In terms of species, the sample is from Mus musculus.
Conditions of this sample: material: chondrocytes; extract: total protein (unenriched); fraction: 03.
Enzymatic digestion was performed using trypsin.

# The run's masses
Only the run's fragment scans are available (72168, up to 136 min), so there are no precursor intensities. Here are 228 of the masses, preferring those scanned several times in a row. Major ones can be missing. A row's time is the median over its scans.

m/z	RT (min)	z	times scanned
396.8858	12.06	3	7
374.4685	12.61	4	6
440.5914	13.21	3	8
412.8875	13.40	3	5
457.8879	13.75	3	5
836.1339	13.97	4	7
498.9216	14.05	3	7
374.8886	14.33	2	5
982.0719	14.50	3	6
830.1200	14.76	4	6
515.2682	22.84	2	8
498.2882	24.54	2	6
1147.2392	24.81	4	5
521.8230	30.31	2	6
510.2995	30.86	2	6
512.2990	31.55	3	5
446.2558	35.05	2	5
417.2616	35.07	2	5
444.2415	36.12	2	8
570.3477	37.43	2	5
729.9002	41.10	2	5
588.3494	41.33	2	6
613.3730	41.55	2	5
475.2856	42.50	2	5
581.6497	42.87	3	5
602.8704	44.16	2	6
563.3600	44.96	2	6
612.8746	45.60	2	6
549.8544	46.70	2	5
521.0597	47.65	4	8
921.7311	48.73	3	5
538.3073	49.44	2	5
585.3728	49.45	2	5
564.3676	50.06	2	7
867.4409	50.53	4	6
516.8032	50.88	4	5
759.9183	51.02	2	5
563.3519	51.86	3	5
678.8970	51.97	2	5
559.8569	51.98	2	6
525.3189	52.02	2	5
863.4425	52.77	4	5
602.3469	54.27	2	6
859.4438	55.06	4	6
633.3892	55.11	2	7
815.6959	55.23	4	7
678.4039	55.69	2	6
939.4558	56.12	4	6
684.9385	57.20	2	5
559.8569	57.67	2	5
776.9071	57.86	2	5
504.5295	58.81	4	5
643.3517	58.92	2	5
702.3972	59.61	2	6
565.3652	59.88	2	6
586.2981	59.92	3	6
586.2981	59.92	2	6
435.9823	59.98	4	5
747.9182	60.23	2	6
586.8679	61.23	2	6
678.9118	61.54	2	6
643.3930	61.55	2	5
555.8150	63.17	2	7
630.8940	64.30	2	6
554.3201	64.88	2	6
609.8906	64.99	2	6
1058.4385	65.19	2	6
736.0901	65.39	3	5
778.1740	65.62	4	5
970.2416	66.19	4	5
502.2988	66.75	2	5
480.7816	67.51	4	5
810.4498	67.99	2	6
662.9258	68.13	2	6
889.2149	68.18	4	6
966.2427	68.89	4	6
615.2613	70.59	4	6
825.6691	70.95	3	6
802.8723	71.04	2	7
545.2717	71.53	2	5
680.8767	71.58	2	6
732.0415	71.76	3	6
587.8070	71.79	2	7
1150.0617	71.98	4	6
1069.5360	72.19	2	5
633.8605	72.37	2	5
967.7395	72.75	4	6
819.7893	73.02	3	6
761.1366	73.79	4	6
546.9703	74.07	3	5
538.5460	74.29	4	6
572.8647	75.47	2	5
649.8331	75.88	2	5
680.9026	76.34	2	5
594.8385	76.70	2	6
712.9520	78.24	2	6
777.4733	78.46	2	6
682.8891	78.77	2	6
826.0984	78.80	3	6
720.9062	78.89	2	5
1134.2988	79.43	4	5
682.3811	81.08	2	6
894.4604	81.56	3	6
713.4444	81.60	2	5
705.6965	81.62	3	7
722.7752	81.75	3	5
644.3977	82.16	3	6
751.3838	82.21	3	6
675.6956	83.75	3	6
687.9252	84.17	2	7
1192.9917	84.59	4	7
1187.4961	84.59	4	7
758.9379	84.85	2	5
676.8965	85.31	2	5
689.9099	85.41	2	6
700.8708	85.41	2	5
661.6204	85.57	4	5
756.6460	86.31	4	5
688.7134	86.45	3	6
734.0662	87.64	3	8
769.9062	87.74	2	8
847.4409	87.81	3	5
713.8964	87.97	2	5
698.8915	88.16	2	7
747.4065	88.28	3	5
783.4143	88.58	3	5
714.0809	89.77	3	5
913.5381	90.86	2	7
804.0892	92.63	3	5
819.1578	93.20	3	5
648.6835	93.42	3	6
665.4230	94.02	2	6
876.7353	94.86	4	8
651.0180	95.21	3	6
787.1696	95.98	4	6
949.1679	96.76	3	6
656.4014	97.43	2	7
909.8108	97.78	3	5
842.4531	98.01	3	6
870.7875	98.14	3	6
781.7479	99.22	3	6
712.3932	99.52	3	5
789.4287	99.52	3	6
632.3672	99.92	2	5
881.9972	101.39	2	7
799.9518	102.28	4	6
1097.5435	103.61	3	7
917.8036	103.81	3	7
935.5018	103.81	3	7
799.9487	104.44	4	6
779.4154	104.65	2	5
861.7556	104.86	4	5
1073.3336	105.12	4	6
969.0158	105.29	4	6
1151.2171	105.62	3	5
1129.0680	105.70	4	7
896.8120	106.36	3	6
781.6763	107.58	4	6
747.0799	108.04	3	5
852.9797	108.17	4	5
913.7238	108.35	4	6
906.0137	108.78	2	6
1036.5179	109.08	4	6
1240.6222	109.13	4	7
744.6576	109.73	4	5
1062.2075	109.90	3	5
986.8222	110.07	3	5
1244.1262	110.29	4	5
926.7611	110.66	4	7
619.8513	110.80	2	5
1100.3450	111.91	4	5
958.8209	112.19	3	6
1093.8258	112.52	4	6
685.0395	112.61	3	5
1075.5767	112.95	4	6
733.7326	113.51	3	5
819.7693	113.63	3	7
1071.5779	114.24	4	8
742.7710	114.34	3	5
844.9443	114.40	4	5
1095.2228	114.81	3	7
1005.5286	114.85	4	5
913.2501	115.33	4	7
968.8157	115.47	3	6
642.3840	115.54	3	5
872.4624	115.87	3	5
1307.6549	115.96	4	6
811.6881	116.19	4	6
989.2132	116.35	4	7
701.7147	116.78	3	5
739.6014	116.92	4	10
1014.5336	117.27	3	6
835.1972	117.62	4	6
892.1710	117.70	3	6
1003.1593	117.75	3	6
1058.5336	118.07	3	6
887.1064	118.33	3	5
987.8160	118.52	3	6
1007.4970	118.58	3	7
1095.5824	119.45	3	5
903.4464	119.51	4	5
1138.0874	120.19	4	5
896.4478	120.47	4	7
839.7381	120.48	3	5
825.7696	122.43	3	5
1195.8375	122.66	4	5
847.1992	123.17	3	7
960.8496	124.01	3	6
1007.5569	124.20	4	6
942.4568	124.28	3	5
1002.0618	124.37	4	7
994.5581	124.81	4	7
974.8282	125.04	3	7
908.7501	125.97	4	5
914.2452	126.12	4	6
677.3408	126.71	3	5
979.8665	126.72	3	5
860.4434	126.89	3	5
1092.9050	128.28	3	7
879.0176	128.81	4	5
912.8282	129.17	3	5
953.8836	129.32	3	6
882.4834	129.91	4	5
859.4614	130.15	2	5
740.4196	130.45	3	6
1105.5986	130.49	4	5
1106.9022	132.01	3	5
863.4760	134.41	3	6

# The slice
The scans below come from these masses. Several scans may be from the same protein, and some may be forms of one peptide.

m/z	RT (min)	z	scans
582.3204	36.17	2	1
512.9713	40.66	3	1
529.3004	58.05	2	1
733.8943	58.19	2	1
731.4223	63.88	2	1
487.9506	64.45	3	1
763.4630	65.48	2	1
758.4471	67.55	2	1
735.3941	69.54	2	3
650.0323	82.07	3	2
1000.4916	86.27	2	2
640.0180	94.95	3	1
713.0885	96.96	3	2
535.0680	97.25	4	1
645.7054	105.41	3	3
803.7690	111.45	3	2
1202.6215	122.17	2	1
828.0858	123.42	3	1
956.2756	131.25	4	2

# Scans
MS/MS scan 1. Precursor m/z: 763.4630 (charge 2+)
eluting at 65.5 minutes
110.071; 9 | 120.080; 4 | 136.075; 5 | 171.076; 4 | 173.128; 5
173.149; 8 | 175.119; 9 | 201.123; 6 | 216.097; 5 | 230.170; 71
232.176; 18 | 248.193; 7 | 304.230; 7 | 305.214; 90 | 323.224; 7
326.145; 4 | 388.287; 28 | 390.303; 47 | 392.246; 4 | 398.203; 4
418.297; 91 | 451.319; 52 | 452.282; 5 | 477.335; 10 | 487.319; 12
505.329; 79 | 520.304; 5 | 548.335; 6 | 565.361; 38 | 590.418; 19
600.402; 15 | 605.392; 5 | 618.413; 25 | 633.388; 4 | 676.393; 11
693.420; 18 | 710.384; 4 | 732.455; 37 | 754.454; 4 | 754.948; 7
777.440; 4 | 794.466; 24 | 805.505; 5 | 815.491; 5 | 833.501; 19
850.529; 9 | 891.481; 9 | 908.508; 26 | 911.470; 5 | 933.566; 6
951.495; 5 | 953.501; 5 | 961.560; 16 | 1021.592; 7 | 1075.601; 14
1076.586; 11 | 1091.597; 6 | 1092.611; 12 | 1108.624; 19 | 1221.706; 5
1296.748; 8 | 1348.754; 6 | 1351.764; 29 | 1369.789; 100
Matches:
  (tmtpro)-LSINTQNK(tmtpro) (very high)
Peak labels:
418.297  b(1)
305.214  tag ion
505.329  b(2)
451.319  y(1)
390.303  a(1)
565.361  y(2)
732.455  b(4)
908.508  y(5)
618.413  b(3)
794.466  y(4)
1108.624  y(7)
833.501  b(5)
590.418  a(3)
693.420  y(3)
961.560  b(6)
600.402  b(3)-18
1075.601  b(7)
487.319  b(2)-18
676.393  y(3)-17
477.335  a(2)
891.481  y(5)-17
1021.592  y(6)
754.948  parent-17^2+
201.123  int(SI)
933.566  a(6)
548.335  y(2)-17
1091.597  y(7)-17
815.491  b(5)-18
805.505  a(5)
173.128  int(SI-28)
216.097  int(NT)
777.440  y(4)-17
754.454  parent-18^2+

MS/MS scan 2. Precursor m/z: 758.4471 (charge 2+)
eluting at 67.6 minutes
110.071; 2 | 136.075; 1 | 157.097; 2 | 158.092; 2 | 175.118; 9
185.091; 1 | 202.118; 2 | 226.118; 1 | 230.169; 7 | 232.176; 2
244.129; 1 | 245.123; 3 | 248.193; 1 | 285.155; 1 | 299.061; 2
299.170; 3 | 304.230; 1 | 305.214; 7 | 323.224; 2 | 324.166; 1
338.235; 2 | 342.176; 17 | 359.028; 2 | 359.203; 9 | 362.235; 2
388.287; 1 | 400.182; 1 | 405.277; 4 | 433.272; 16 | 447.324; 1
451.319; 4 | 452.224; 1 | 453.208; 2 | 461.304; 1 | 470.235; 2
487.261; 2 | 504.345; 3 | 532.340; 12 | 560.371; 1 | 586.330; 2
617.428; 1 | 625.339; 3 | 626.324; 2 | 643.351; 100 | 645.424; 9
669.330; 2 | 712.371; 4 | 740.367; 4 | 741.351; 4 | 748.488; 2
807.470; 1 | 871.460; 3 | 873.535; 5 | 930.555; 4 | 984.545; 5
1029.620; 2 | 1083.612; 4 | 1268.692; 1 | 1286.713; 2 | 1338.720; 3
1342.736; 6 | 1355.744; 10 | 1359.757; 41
Matches:
  (tmtpro)-QVLLN(deam)GVQPSR (very high)
Peak labels:
643.351  y(6)
342.176  y(3)-17
433.272  b(1)
532.340  b(2)
359.203  y(3)
645.424  b(3)
175.118  y(1)
305.214  tag ion
873.535  b(5)
984.545  y(9)
930.555  b(6)
1083.612  y(10)
741.351  y(7)-17
740.367  y(7)-18
405.277  a(1)
871.460  y(8)
625.339  y(6)-18
245.123  y(2)-17
504.345  a(2)
470.235  y(4)-17
158.092  y(1)-17
586.330  y(5)
157.097  int(GV)
1029.620  b(7)
487.261  y(4)
626.324  y(6)-17
185.091  int(PS)
617.428  a(3)
400.182  int(N(deam)GVQ)
285.155  y(5)-17^2+
226.118  int(QP)

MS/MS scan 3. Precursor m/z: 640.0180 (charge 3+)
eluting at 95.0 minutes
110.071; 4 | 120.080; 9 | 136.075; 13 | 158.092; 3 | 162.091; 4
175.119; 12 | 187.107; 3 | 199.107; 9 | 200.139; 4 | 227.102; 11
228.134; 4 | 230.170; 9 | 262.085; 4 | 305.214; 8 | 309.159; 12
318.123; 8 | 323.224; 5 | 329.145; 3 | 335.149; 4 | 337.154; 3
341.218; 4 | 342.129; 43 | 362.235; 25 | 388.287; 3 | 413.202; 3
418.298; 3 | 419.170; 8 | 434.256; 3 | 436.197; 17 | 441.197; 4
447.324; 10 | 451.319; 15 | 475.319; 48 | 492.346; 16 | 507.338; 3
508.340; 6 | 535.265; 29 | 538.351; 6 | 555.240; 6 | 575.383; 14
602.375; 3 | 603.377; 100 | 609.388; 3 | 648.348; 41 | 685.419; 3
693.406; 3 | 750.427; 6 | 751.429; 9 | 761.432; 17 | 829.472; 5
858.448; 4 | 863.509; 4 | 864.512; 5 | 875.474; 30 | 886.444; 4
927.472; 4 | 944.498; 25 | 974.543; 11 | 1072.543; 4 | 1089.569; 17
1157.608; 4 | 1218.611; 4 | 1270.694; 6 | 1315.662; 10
Matches:
  (tmtpro)-GLQPEDVNLLVTC(cam)R (very high)
Peak labels:
603.377  b(3)
475.319  b(2)
342.129  int(PED)
648.348  y(5)
875.474  y(7)
535.265  y(4)
944.498  b(6)
362.235  b(1)
436.197  y(3)
1089.569  y(9)
761.432  y(6)
575.383  a(3)
175.119  y(1)
974.543  y(8)
227.102  int(PE)
1315.662  y(11)
447.324  a(2)
199.107  int(PE-28)
419.170  y(3)-17
318.123  y(2)-17
305.214  tag ion
1270.694  b(9)
555.240  int(PEDVN)
829.472  b(5)
1072.543  y(9)-17
200.139  int(NL-28)
1218.611  y(10)
858.448  y(7)-17
341.218  int(NLL)
335.149  y(2)
262.085  int(TC(cam))
1157.608  b(8)
927.472  b(6)-17
441.197  int(PEDV)
228.134  int(NL)
329.145  int(DVN)
158.092  y(1)-17

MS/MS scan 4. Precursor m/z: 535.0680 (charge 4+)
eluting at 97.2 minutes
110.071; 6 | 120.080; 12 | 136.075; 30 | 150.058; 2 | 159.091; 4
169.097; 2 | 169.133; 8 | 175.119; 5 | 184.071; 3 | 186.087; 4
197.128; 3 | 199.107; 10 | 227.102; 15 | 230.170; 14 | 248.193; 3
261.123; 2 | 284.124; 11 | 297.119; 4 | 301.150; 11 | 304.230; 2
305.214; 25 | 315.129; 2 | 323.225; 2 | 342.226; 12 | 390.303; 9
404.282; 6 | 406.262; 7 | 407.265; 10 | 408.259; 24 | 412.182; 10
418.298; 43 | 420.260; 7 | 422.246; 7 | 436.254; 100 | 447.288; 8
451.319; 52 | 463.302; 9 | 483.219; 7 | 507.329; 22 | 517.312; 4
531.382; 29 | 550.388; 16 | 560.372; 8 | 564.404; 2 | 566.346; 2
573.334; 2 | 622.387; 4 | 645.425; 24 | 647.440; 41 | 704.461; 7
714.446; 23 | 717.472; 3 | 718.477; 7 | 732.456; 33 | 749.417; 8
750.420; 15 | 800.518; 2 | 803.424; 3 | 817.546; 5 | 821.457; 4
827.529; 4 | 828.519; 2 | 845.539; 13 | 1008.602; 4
Matches:
  (tmtpro)-LINSLYPEGQAPVK(tmtpro) (very high)
Peak labels:
451.319  y(1)
418.298  b(1)
647.440  y(3)
732.456  b(4)
136.075  imm. Y
531.382  b(2)
305.214  tag ion
645.425  b(3)
714.446  b(4)-18
550.388  y(2)
227.102  int(PE)
845.539  b(5)
284.124  int(PEG)
199.107  int(PE-28)
412.182  int(PEGQ)
390.303  a(1)
169.133  int(PV-28)
718.477  y(4)
483.219  int(PEGQA)
704.461  a(4)
817.546  a(5)
186.087  int(GQ)
1008.602  b(6)
297.119  int(EGQ-18)
827.529  b(5)-18
197.128  int(PV)
828.519  b(5)-17
261.123  int(YP)
169.097  int(AP)
315.129  int(EGQ)

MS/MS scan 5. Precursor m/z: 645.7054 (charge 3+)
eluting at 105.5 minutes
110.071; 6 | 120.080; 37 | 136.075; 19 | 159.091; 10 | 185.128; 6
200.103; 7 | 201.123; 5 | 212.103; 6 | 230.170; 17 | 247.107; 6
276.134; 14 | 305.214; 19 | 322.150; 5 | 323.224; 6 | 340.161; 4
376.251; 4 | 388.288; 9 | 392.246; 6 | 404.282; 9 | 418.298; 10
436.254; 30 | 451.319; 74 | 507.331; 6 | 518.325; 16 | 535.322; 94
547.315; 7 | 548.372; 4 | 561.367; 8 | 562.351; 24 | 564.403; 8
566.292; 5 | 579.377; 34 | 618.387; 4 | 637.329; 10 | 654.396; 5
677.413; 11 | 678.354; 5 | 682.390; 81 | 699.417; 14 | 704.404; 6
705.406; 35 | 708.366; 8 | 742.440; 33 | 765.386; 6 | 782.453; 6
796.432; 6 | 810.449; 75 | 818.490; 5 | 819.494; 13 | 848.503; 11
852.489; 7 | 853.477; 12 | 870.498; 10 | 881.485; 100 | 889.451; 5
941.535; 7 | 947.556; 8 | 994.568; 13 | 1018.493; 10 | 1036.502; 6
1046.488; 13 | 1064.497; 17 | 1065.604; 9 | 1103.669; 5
Matches:
  (tmtpro)-MVFQALAQYQK(tmtpro) (very high)
Peak labels:
881.485  b(5)
535.322  b(2)
682.390  b(3)
810.449  b(4)
451.319  y(1)
120.080  imm. F
579.377  y(2)
742.440  y(3)
436.254  b(1)
562.351  y(2)-17
136.075  imm. Y
305.214  tag ion
276.134  int(FQ)
994.568  b(6)
853.477  y(4)-17
870.498  y(4)
1065.604  b(7)
561.367  y(2)-18
941.535  y(5)
200.103  int(QA)
852.489  y(4)-18
782.453  a(4)
507.331  a(2)
185.128  int(AL)
654.396  a(3)

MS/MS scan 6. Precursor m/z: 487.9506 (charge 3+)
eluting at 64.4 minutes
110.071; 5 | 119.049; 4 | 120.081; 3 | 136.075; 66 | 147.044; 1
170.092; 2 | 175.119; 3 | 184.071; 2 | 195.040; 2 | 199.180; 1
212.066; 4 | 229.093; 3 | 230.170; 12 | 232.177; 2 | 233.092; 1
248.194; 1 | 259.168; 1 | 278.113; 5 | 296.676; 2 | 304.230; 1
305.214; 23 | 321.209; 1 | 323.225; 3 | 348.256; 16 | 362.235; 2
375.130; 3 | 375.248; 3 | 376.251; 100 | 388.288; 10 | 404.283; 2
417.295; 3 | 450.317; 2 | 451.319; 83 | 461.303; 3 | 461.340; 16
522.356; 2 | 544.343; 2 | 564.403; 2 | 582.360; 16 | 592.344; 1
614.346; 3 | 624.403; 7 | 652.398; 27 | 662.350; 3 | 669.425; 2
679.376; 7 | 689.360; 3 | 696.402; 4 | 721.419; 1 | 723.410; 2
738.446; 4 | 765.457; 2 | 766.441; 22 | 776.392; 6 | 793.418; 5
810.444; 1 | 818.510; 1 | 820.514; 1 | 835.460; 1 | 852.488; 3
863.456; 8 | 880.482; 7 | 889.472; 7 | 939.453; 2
Matches:
  (tmtpro)-AIYNNMK(tmtpro) (high)
Peak labels:
376.251  b(1)
451.319  y(1)
136.075  imm. Y
652.398  b(3)
305.214  tag ion
766.441  b(4)
348.256  a(1)
582.360  y(2)
461.340  a(2)
863.456  b(5)-17
679.376  y(3)-17
624.403  a(3)
880.482  b(5)
278.113  int(YN)
793.418  y(4)-17
696.402  y(3)
738.446  a(4)
229.093  int(NN)
852.488  a(5)
810.444  y(4)

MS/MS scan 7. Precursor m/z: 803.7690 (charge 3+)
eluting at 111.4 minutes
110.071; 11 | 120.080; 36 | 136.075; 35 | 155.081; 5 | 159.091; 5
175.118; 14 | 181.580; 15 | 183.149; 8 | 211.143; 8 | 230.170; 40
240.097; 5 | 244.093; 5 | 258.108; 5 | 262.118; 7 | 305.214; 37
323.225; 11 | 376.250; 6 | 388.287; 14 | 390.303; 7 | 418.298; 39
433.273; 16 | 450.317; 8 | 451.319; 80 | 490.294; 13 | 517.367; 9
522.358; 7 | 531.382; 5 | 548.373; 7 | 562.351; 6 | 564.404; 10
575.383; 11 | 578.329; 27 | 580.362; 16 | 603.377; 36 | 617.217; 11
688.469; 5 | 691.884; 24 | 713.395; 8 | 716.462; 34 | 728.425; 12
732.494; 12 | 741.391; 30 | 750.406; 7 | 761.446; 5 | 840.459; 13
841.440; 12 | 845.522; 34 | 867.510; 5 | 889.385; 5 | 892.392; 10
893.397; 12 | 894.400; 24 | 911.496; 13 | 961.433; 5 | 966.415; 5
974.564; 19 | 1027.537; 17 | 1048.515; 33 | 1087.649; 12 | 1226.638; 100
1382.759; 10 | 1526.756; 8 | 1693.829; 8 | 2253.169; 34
Matches:
  (tmtpro)-QGLLPLTFADPSDYNK(tmtpro), carrying a sodium ion in place of a proton (+21.982 Da) at an undetermined site (low)
Peak labels:
451.319  y(1)
305.214  tag ion
120.080  imm. F
603.377  b(3)
136.075  imm. Y
716.462  b(4)
1027.537  y(6)
433.273  b(1)
490.294  b(2)
728.425  y(3)
575.383  a(3)
1382.759  b(10)
1693.829  y(12)
688.469  a(4)

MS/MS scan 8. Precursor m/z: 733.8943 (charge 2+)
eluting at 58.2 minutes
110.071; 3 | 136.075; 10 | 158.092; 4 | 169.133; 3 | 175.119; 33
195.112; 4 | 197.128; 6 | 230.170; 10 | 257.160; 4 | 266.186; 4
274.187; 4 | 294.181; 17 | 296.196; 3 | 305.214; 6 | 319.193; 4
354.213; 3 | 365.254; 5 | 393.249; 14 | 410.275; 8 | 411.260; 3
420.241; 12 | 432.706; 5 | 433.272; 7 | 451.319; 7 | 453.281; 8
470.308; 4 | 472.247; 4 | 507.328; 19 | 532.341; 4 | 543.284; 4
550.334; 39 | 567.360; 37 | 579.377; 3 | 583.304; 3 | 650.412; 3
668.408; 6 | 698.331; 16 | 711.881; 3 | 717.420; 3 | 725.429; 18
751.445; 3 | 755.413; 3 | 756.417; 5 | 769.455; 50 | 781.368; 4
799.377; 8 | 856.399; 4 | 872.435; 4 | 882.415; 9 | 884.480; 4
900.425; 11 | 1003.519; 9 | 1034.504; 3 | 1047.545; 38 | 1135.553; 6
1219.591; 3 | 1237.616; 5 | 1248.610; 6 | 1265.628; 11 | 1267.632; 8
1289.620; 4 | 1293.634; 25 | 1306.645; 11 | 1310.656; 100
Matches:
  (tmtpro)-DYDTTPPVVR (very high)
Peak labels:
769.455  y(7)
550.334  y(5)-17
1047.545  y(9)
567.360  y(5)
175.119  y(1)
294.181  int(PPV)
698.331  b(3)
393.249  int(PPVV)
420.241  b(1)
900.425  b(5)
136.075  imm. Y
882.415  b(5)-18
453.281  y(4)-17
799.377  b(4)
305.214  tag ion
668.408  y(6)
197.128  int(PV)
257.160  y(2)-17
274.187  y(2)
158.092  y(1)-17
781.368  b(4)-18
470.308  y(4)
872.435  a(5)
884.480  y(8)
195.112  int(PP)
751.445  y(7)-18
169.133  int(PV-28)
583.304  b(2)
296.196  int(PVV)

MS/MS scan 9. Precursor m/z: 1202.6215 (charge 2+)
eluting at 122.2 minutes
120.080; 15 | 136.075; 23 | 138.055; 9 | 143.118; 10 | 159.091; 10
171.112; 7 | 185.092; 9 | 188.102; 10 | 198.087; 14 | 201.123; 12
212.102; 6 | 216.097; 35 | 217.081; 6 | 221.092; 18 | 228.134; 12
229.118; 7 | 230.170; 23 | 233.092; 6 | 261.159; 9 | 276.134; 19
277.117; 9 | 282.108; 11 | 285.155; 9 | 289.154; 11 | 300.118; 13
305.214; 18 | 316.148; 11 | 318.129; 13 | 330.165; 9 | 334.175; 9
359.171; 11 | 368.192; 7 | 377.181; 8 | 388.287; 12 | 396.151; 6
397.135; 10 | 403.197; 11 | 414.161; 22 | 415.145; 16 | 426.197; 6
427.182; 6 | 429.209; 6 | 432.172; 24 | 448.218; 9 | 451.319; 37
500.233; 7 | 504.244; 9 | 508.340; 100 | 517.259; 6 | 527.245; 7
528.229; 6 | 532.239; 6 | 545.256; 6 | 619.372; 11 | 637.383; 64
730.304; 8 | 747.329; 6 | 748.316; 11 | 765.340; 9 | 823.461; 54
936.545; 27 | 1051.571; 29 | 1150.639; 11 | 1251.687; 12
Matches:
  YGINTTDIFQTVDLWEGK(tmtpro) (very high)
Peak labels:
508.340  y(2)
637.383  y(3)
823.461  y(4)
451.319  y(1)
216.097  int(NT)
1051.571  y(6)
936.545  y(5)
432.172  int(NTTD)
136.075  imm. Y
276.134  int(FQ)
305.214  tag ion
221.092  b(2)
120.080  imm. F
198.087  int(NT-18)
318.129  int(TTD)
300.118  int(TTD-18)
201.123  int(TV)
228.134  int(IN)
1251.687  y(8)
1150.639  y(7)
619.372  y(3)-18
359.171  int(FQT-18)
748.316  b(7)-17
316.148  int(TVD)
143.118  int(GI-28)
159.091  imm. W
188.102  int(NT-28)
448.218  b(4)
504.244  int(DIFQ)
334.175  b(3)
330.165  int(TDI)
285.155  int(GIN)
765.340  b(7)
261.159  int(IF)
377.181  int(FQT)
229.118  int(DI)
171.112  int(GI)
747.329  b(7)-18
532.239  b(5)-17
429.209  int(LWE)
217.081  int(TD)

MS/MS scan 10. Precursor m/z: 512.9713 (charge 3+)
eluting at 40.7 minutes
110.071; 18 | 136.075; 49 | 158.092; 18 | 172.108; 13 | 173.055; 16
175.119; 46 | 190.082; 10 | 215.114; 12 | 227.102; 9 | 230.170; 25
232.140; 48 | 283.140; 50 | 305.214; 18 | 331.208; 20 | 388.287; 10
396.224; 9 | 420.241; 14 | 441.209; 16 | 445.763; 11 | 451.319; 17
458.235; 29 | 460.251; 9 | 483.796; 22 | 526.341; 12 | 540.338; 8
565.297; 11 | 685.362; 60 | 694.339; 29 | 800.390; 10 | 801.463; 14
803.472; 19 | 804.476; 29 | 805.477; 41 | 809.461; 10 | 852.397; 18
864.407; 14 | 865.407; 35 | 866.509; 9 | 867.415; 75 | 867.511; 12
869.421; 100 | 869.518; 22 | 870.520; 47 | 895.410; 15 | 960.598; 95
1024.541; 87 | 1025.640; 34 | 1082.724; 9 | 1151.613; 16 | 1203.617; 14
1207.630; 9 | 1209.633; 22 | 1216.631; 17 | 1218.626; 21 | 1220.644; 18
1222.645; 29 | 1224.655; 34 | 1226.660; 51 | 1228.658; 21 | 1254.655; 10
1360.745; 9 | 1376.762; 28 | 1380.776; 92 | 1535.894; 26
Matches:
  (tmtpro)-K(tmtpro)DNIPEGR (very high)
Peak labels:
685.362  y(6)
232.140  y(2)
175.119  y(1)
458.235  y(4)
483.796  b(3)^2+
158.092  y(1)-17
305.214  tag ion
441.209  y(4)-17
215.114  y(2)-17
800.390  y(7)
540.338  b(4)^2+

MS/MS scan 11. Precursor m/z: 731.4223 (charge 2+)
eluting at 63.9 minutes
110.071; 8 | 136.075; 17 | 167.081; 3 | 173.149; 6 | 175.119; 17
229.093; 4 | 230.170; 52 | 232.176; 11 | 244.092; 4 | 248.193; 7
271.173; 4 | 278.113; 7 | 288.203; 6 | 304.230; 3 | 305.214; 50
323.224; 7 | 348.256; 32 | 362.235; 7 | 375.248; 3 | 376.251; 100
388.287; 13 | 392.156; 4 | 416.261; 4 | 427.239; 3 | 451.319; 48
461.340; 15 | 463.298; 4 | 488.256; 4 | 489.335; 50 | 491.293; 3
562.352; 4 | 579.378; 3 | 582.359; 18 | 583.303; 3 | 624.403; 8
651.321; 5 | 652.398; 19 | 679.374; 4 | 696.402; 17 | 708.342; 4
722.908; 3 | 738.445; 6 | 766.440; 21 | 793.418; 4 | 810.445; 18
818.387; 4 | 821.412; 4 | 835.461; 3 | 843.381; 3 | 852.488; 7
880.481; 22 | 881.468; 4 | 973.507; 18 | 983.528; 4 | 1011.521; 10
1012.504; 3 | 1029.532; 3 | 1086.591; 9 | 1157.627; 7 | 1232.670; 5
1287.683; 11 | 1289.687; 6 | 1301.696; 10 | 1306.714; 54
Same neutral mass as scan 6, at another charge. Recurring here: that scan's b(1), b(3), b(4), b(5), y(1), y(2), y(3) and y(4).
Matches:
  (tmtpro)-AIYNNMK(tmtpro) (very high)
Peak labels:
376.251  b(1)
489.335  b(2)
305.214  tag ion
451.319  y(1)
348.256  a(1)
880.481  b(5)
766.440  b(4)
652.398  b(3)
582.359  y(2)
810.445  y(4)
973.507  y(5)
696.402  y(3)
136.075  imm. Y
461.340  a(2)
1011.521  b(6)
1086.591  y(6)
624.403  a(3)
278.113  int(YN)
852.488  a(5)
738.445  a(4)
229.093  int(NN)
793.418  y(4)-17
983.528  a(6)
679.374  y(3)-17
392.156  int(YNN)
722.908  parent-17^2+

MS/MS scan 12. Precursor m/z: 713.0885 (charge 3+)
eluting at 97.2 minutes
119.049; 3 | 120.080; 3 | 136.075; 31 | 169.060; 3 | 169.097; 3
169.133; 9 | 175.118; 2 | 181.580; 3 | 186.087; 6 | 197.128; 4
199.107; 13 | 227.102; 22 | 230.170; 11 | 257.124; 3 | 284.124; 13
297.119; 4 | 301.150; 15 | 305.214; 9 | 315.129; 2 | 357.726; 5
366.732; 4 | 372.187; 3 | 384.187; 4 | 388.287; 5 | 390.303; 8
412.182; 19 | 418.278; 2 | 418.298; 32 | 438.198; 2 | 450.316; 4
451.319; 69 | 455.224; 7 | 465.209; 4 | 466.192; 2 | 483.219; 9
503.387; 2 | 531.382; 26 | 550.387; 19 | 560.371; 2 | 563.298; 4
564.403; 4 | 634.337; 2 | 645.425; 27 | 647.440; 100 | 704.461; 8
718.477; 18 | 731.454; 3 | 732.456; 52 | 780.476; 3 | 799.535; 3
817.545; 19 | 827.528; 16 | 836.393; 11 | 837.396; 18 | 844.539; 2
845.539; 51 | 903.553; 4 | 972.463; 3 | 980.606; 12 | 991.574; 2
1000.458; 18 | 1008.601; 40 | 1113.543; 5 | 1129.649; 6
The same neutral mass as scan 4, at another charge and at about the same time. The peaks in common include that scan's b(3), b(4), b(5), b(6), y(1), y(2), y(3) and y(4).
Matches:
  (tmtpro)-LINSLYPEGQAPVK(tmtpro) (very high)
Peak labels:
647.440  y(3)
451.319  y(1)
732.456  b(4)
845.539  b(5)
1008.601  b(6)
418.298  b(1)
136.075  imm. Y
645.425  b(3)
531.382  b(2)
227.102  int(PE)
412.182  int(PEGQ)
817.545  a(5)
550.387  y(2)
718.477  y(4)
827.528  b(5)-18
199.107  int(PE-28)
284.124  int(PEG)
980.606  a(6)
169.133  int(PV-28)
305.214  tag ion
483.219  int(PEGQA)
704.461  a(4)
390.303  a(1)
1129.649  y(8)
186.087  int(GQ)
197.128  int(PV)
297.119  int(EGQ-18)
903.553  y(6)
169.097  int(AP)
257.124  int(GQA)
315.129  int(EGQ)
503.387  a(2)
991.574  b(6)-17

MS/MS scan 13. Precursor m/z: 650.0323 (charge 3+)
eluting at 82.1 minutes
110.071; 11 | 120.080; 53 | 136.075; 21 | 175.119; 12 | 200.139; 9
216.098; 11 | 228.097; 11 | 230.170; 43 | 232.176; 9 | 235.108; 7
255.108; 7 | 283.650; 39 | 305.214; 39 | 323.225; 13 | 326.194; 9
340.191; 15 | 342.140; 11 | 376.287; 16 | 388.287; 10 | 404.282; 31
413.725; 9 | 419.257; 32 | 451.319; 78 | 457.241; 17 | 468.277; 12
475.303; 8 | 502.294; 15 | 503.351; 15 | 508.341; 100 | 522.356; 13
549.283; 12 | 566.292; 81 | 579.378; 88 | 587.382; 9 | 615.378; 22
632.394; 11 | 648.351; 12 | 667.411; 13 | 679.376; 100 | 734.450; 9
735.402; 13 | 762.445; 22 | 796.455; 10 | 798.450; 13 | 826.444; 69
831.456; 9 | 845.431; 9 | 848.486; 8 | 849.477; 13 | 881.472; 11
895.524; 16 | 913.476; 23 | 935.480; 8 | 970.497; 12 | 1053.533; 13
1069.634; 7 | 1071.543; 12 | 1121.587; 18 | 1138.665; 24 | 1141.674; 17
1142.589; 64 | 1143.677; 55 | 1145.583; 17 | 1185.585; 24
Matches:
  (tmtpro)-NM(ox)LFSGTNIAAGK(tmtpro) (very high)
Peak labels:
508.341  y(2)
679.376  b(3)
579.378  y(3)
566.292  b(2)
451.319  y(1)
826.444  b(4)
120.080  imm. F
305.214  tag ion
419.257  b(1)
1185.585  b(8)
913.476  b(5)
615.378  b(3)-64
762.445  b(4)-64
1121.587  b(8)-64
502.294  b(2)-64
849.477  b(5)-64
798.450  a(4)
1053.533  b(7)-18
970.497  b(6)
1071.543  b(7)
216.098  int(TN)
235.108  int(FS)

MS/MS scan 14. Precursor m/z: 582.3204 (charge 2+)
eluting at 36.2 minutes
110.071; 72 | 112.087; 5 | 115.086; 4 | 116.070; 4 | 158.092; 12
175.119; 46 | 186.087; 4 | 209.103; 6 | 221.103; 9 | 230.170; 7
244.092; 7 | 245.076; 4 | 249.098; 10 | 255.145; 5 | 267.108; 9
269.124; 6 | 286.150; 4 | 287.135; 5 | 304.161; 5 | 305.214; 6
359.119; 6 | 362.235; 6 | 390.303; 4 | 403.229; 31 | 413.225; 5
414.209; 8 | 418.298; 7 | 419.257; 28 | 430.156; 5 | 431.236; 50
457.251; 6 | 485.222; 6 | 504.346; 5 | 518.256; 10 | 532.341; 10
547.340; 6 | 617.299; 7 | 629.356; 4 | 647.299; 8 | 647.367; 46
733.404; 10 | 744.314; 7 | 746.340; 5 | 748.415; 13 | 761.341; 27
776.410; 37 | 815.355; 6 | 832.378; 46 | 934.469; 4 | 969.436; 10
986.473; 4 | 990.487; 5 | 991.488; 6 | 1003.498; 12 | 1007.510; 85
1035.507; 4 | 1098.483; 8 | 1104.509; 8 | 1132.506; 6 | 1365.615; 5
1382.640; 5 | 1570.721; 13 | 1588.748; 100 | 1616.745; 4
Matches:
  (tmtpro)-IEADQGAR (very high)
Peak labels:
431.236  y(4)
175.119  y(1)
158.092  y(1)-17
733.404  b(4)
414.209  y(4)-17
617.299  y(6)
418.298  b(1)
547.340  b(2)
305.214  tag ion
413.225  y(4)-18
746.340  y(7)
112.087  imm. R-17
390.303  a(1)
286.150  y(3)-17
Apparently also in the isolation window: (tmtpro)-NIDEHANEDVER [z=3] - y(2) 304.161, y(3) 403.229, y(4) 518.256, b(2) 532.341, y(5) 647.299, b(3) 647.367, y(6) 761.341, b(4) 776.410, y(7) 832.378, y(8) 969.436, y(9) 1098.483, b(11) 1570.721

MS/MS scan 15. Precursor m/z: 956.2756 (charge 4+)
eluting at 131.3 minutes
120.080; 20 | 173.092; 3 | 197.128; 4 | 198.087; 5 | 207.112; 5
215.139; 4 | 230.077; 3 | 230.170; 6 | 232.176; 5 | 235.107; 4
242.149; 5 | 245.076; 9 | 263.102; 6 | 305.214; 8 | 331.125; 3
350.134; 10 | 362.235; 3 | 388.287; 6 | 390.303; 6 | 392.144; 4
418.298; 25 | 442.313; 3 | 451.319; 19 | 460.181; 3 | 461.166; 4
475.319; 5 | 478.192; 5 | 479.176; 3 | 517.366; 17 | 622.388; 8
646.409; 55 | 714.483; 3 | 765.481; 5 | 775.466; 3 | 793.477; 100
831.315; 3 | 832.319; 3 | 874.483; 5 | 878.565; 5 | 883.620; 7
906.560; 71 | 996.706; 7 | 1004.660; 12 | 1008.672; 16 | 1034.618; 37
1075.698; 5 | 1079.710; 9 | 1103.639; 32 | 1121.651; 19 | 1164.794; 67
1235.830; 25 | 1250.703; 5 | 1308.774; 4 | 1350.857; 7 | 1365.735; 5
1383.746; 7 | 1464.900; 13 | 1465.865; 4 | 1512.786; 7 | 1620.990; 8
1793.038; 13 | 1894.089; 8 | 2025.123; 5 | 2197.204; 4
Matches:
  (tmtpro)-IVEFLQSFDEITAMTGDGVNDAPALK(tmtpro)K(tmtpro) (very high)
Peak labels:
793.477  b(4)
906.560  b(5)
1164.794  y(5)
646.409  b(3)
1034.618  b(6)
1103.639  b(7)-18
418.298  b(1)
1235.830  y(6)
120.080  imm. F
451.319  y(1)
1121.651  b(7)
517.366  b(2)
1793.038  y(12)
1464.900  y(8)
350.134  int(SFD)
245.076  int(DE)
1894.089  y(13)
305.214  tag ion
1620.990  y(10)
883.620  y(2)
1512.786  b(10)
1383.746  b(9)
996.706  y(3)
1350.857  y(7)
263.102  int(FD)
390.303  a(1)
2025.123  y(14)
478.192  int(QSFD)
878.565  a(5)
242.149  int(LQ)
765.481  a(4)
207.112  int(SF-28)
1365.735  b(9)-18
1250.703  b(8)-18
197.128  int(IT-18)
235.107  int(SF)
2197.204  y(16)
392.144  int(FDE)
215.139  int(IT)
479.176  int(SFDE)
230.077  int(ND)
442.313  y(2)^2+
331.125  int(TGDG)
173.092  int(TA)
714.483  int(PALK(tmtpro))
775.466  b(4)-18

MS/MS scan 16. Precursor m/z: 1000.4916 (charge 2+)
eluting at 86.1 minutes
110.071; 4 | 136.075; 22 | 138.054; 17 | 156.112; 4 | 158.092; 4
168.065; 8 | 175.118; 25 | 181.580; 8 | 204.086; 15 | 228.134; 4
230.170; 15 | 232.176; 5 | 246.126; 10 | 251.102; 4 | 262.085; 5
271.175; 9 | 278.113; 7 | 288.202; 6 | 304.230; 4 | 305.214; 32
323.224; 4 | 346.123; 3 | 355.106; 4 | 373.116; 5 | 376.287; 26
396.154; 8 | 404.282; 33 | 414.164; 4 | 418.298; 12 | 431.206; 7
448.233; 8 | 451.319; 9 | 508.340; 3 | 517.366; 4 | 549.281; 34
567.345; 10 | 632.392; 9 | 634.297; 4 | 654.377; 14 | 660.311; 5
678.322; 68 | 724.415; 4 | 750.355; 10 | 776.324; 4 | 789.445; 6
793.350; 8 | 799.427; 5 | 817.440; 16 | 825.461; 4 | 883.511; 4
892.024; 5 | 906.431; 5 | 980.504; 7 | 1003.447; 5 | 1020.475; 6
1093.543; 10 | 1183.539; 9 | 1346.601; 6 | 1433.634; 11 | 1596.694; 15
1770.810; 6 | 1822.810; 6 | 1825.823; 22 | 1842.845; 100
Matches:
  (tmtpro)-VYSYYNLDETC(cam)IR (very high)
Peak labels:
678.322  y(5)
549.281  y(4)
404.282  b(1)
305.214  tag ion
376.287  a(1)
175.118  y(1)
136.075  imm. Y
817.440  b(4)
1596.694  y(12)
654.377  b(3)
1433.634  y(11)
567.345  b(2)
271.175  y(2)-17
1183.539  y(9)
793.350  y(6)
396.154  int(YSY-18)
448.233  y(3)
431.206  y(3)-17
980.504  b(5)
278.113  int(YN)
789.445  a(4)
288.202  y(2)
1020.475  y(8)
1346.601  y(10)
262.085  int(TC(cam))
906.431  y(7)
1003.447  y(8)-17
660.311  y(5)-18
799.427  b(4)-18
776.324  y(6)-17
228.134  int(NL)
158.092  y(1)-17
414.164  int(YSY)
251.102  int(YS)
346.123  int(DET)

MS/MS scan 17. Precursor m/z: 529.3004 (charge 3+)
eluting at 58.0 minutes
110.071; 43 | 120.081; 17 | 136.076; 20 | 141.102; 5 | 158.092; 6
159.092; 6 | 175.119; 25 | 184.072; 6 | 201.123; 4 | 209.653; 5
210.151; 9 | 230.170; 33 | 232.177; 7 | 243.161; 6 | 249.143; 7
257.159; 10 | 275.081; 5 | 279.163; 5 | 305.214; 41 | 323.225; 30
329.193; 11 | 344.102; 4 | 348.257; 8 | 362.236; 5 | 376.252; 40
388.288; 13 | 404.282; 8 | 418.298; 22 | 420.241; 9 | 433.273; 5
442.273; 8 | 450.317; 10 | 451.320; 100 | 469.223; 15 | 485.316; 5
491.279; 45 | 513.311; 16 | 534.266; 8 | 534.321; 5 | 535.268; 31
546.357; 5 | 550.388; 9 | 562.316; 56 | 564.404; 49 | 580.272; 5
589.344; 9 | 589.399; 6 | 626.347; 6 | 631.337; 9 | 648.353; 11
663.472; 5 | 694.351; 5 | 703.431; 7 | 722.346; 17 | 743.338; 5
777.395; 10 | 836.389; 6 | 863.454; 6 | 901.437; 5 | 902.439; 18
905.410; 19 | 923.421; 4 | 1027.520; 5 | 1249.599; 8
Matches:
  (tmtpro)-AN(deam)AC(cam)NSVIK(tmtpro) (very high)
Peak labels:
451.320  y(1)
562.316  b(3)
564.404  y(2)
491.279  b(2)
305.214  tag ion
376.252  b(1)
905.410  b(6)-18
722.346  b(4)
348.257  a(1)
836.389  b(5)
663.472  y(3)
534.321  a(3)
694.351  a(4)
923.421  b(6)

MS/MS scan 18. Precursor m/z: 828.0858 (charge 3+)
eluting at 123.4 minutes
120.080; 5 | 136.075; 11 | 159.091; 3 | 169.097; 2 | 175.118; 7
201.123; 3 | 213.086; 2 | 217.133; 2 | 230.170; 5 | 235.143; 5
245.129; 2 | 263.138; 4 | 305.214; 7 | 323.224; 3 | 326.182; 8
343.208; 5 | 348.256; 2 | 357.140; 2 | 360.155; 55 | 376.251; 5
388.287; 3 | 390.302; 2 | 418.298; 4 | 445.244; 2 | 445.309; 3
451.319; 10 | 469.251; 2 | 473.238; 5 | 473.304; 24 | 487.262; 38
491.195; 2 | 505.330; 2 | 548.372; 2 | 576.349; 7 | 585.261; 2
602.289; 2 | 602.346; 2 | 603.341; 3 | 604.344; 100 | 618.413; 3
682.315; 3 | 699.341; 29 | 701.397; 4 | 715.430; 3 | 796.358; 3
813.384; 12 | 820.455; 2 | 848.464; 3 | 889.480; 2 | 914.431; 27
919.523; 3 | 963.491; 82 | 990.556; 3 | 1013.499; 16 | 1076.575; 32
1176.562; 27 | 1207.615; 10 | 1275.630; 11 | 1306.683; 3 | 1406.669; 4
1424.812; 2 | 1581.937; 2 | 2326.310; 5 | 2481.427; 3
Matches:
  (tmtpro)-PAMPFDLMVYVTNPDGSPAR (very high)
Peak labels:
604.344  b(3)
963.491  b(6)
360.155  int(PFD)
487.262  y(5)
1076.575  b(7)
699.341  y(7)
1176.562  y(11)
914.431  y(9)
473.304  b(2)
1013.499  y(10)
813.384  y(8)
1275.630  y(12)
136.075  imm. Y
1207.615  b(8)
326.182  y(3)-17
175.118  y(1)
576.349  a(3)
305.214  tag ion
473.238  int(PFDL)
343.208  y(3)
235.143  int(VY-28)
120.080  imm. F
263.138  int(VY)
1406.669  y(13)
701.397  b(4)
682.315  y(7)-17
1306.683  b(9)
796.358  y(8)-17
848.464  b(5)
201.123  int(VT)
445.309  a(2)
585.261  y(6)-17
491.195  int(MPFD)
217.133  int(PF-28)
602.289  y(6)
245.129  int(PF)
169.097  int(PA)
357.140  int(PDGS)
469.251  y(5)-18
213.086  int(PD)

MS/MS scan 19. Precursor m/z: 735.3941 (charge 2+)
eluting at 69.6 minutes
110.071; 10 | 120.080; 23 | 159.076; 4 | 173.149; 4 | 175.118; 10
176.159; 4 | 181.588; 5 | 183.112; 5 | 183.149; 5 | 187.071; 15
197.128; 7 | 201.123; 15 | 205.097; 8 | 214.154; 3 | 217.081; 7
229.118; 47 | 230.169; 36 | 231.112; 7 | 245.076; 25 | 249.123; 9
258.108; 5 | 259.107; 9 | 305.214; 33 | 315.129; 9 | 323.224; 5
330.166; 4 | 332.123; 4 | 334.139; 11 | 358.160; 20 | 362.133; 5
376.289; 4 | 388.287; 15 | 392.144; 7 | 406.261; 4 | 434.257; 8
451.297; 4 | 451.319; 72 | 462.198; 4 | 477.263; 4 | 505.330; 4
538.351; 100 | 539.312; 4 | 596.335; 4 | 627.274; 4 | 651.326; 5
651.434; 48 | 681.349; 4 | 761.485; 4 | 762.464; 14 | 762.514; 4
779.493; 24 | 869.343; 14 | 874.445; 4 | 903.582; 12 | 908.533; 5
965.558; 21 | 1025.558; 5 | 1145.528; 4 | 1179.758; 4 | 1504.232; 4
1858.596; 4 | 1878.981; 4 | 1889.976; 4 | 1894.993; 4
Matches:
  LDEFGEQLSK(tmtpro) (very high)
Peak labels:
538.351  y(2)
451.319  y(1)
651.434  y(3)
229.118  b(2)
305.214  tag ion
245.076  int(DE)
779.493  y(4)
120.080  imm. F
965.558  y(6)
358.160  b(3)
187.071  int(GE)
201.123  a(2)
762.464  y(4)-17
334.139  int(EFG)
315.129  int(GEQ)
205.097  int(FG)
392.144  int(DEF)
217.081  int(DE-28)
258.108  int(EQ)
908.533  y(5)
462.198  int(FGEQ)
330.166  a(3)
761.485  y(4)-18
159.076  int(GE-28)

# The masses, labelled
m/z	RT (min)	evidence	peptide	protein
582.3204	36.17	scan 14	(tmtpro)-IEADQGAR	C3 of Bos taurus, a contaminant
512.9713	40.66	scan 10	(tmtpro)-K(tmtpro)DNIPEGR	C3 of Bos taurus, a contaminant
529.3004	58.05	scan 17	(tmtpro)-AN(deam)AC(cam)NSVIK(tmtpro)	Atp2a2
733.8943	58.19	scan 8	(tmtpro)-DYDTTPPVVR	C3 of Bos taurus, a contaminant
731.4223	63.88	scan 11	(tmtpro)-AIYNNMK(tmtpro)	Atp2a2 (or a close relative)
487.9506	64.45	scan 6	(tmtpro)-AIYNNMK(tmtpro)	Atp2a2 (or a close relative)
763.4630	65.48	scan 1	(tmtpro)-LSINTQNK(tmtpro)	C3 of Bos taurus, a contaminant
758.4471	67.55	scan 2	(tmtpro)-QVLLN(deam)GVQPSR	C3 of Bos taurus, a contaminant
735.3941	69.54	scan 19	LDEFGEQLSK(tmtpro)	Atp2a2 (or a close relative)
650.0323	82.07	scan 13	(tmtpro)-NM(ox)LFSGTNIAAGK(tmtpro)	Atp2a2 (or a close relative)
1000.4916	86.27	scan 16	(tmtpro)-VYSYYNLDETC(cam)IR	C3 of Bos taurus, a contaminant
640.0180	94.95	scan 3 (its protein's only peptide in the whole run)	(tmtpro)-GLQPEDVNLLVTC(cam)R	Slc5a3 (rests on one peptide)
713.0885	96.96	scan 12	(tmtpro)-LINSLYPEGQAPVK(tmtpro)	Tagln2
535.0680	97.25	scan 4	(tmtpro)-LINSLYPEGQAPVK(tmtpro)	Tagln2
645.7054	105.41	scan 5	(tmtpro)-MVFQALAQYQK(tmtpro)	C3 of Bos taurus, a contaminant
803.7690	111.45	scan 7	(tmtpro)-QGLLPLTFADPSDYNK(tmtpro) + a sodium ion in place of a proton (+21.982 Da) (site open) (only a guess)	Aco2, if the peptide is right
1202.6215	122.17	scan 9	YGINTTDIFQTVDLWEGK(tmtpro)	Tagln2
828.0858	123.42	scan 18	(tmtpro)-PAMPFDLMVYVTNPDGSPAR	C3 of Bos taurus, a contaminant
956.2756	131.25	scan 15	(tmtpro)-IVEFLQSFDEITAMTGDGVNDAPALK(tmtpro)K(tmtpro)	Atp2a2

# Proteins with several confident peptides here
- Scans 1, 2, 5, 8, 10, 14, 16 and 18: 8 peptides of Complement C3 (C3, Q2UVX4, Bos taurus), a common contaminant. These scans cover residues 304-314, 365-384, 407-414, 426-433, 583-590, 1244-1253, 1273-1283 and 1477-1489 of its 1661 residues.
- Scans 4, 9 and 12: 2 peptides of Transgelin-2 (Tagln2, Q9WVA4). These scans cover residues 65-78 and 103-120 of its 199 residues.
- Scans 6, 11, 13, 15, 17 and 19: 5 peptides of Sarcoplasmic/endoplasmic reticulum calcium ATPase 2 (Atp2a2, O55143). These scans cover residues 206-218, 253-262, 468-476, 686-712 and 751-757 of its 1044 residues. 3 of the peptides could also come from a close relative.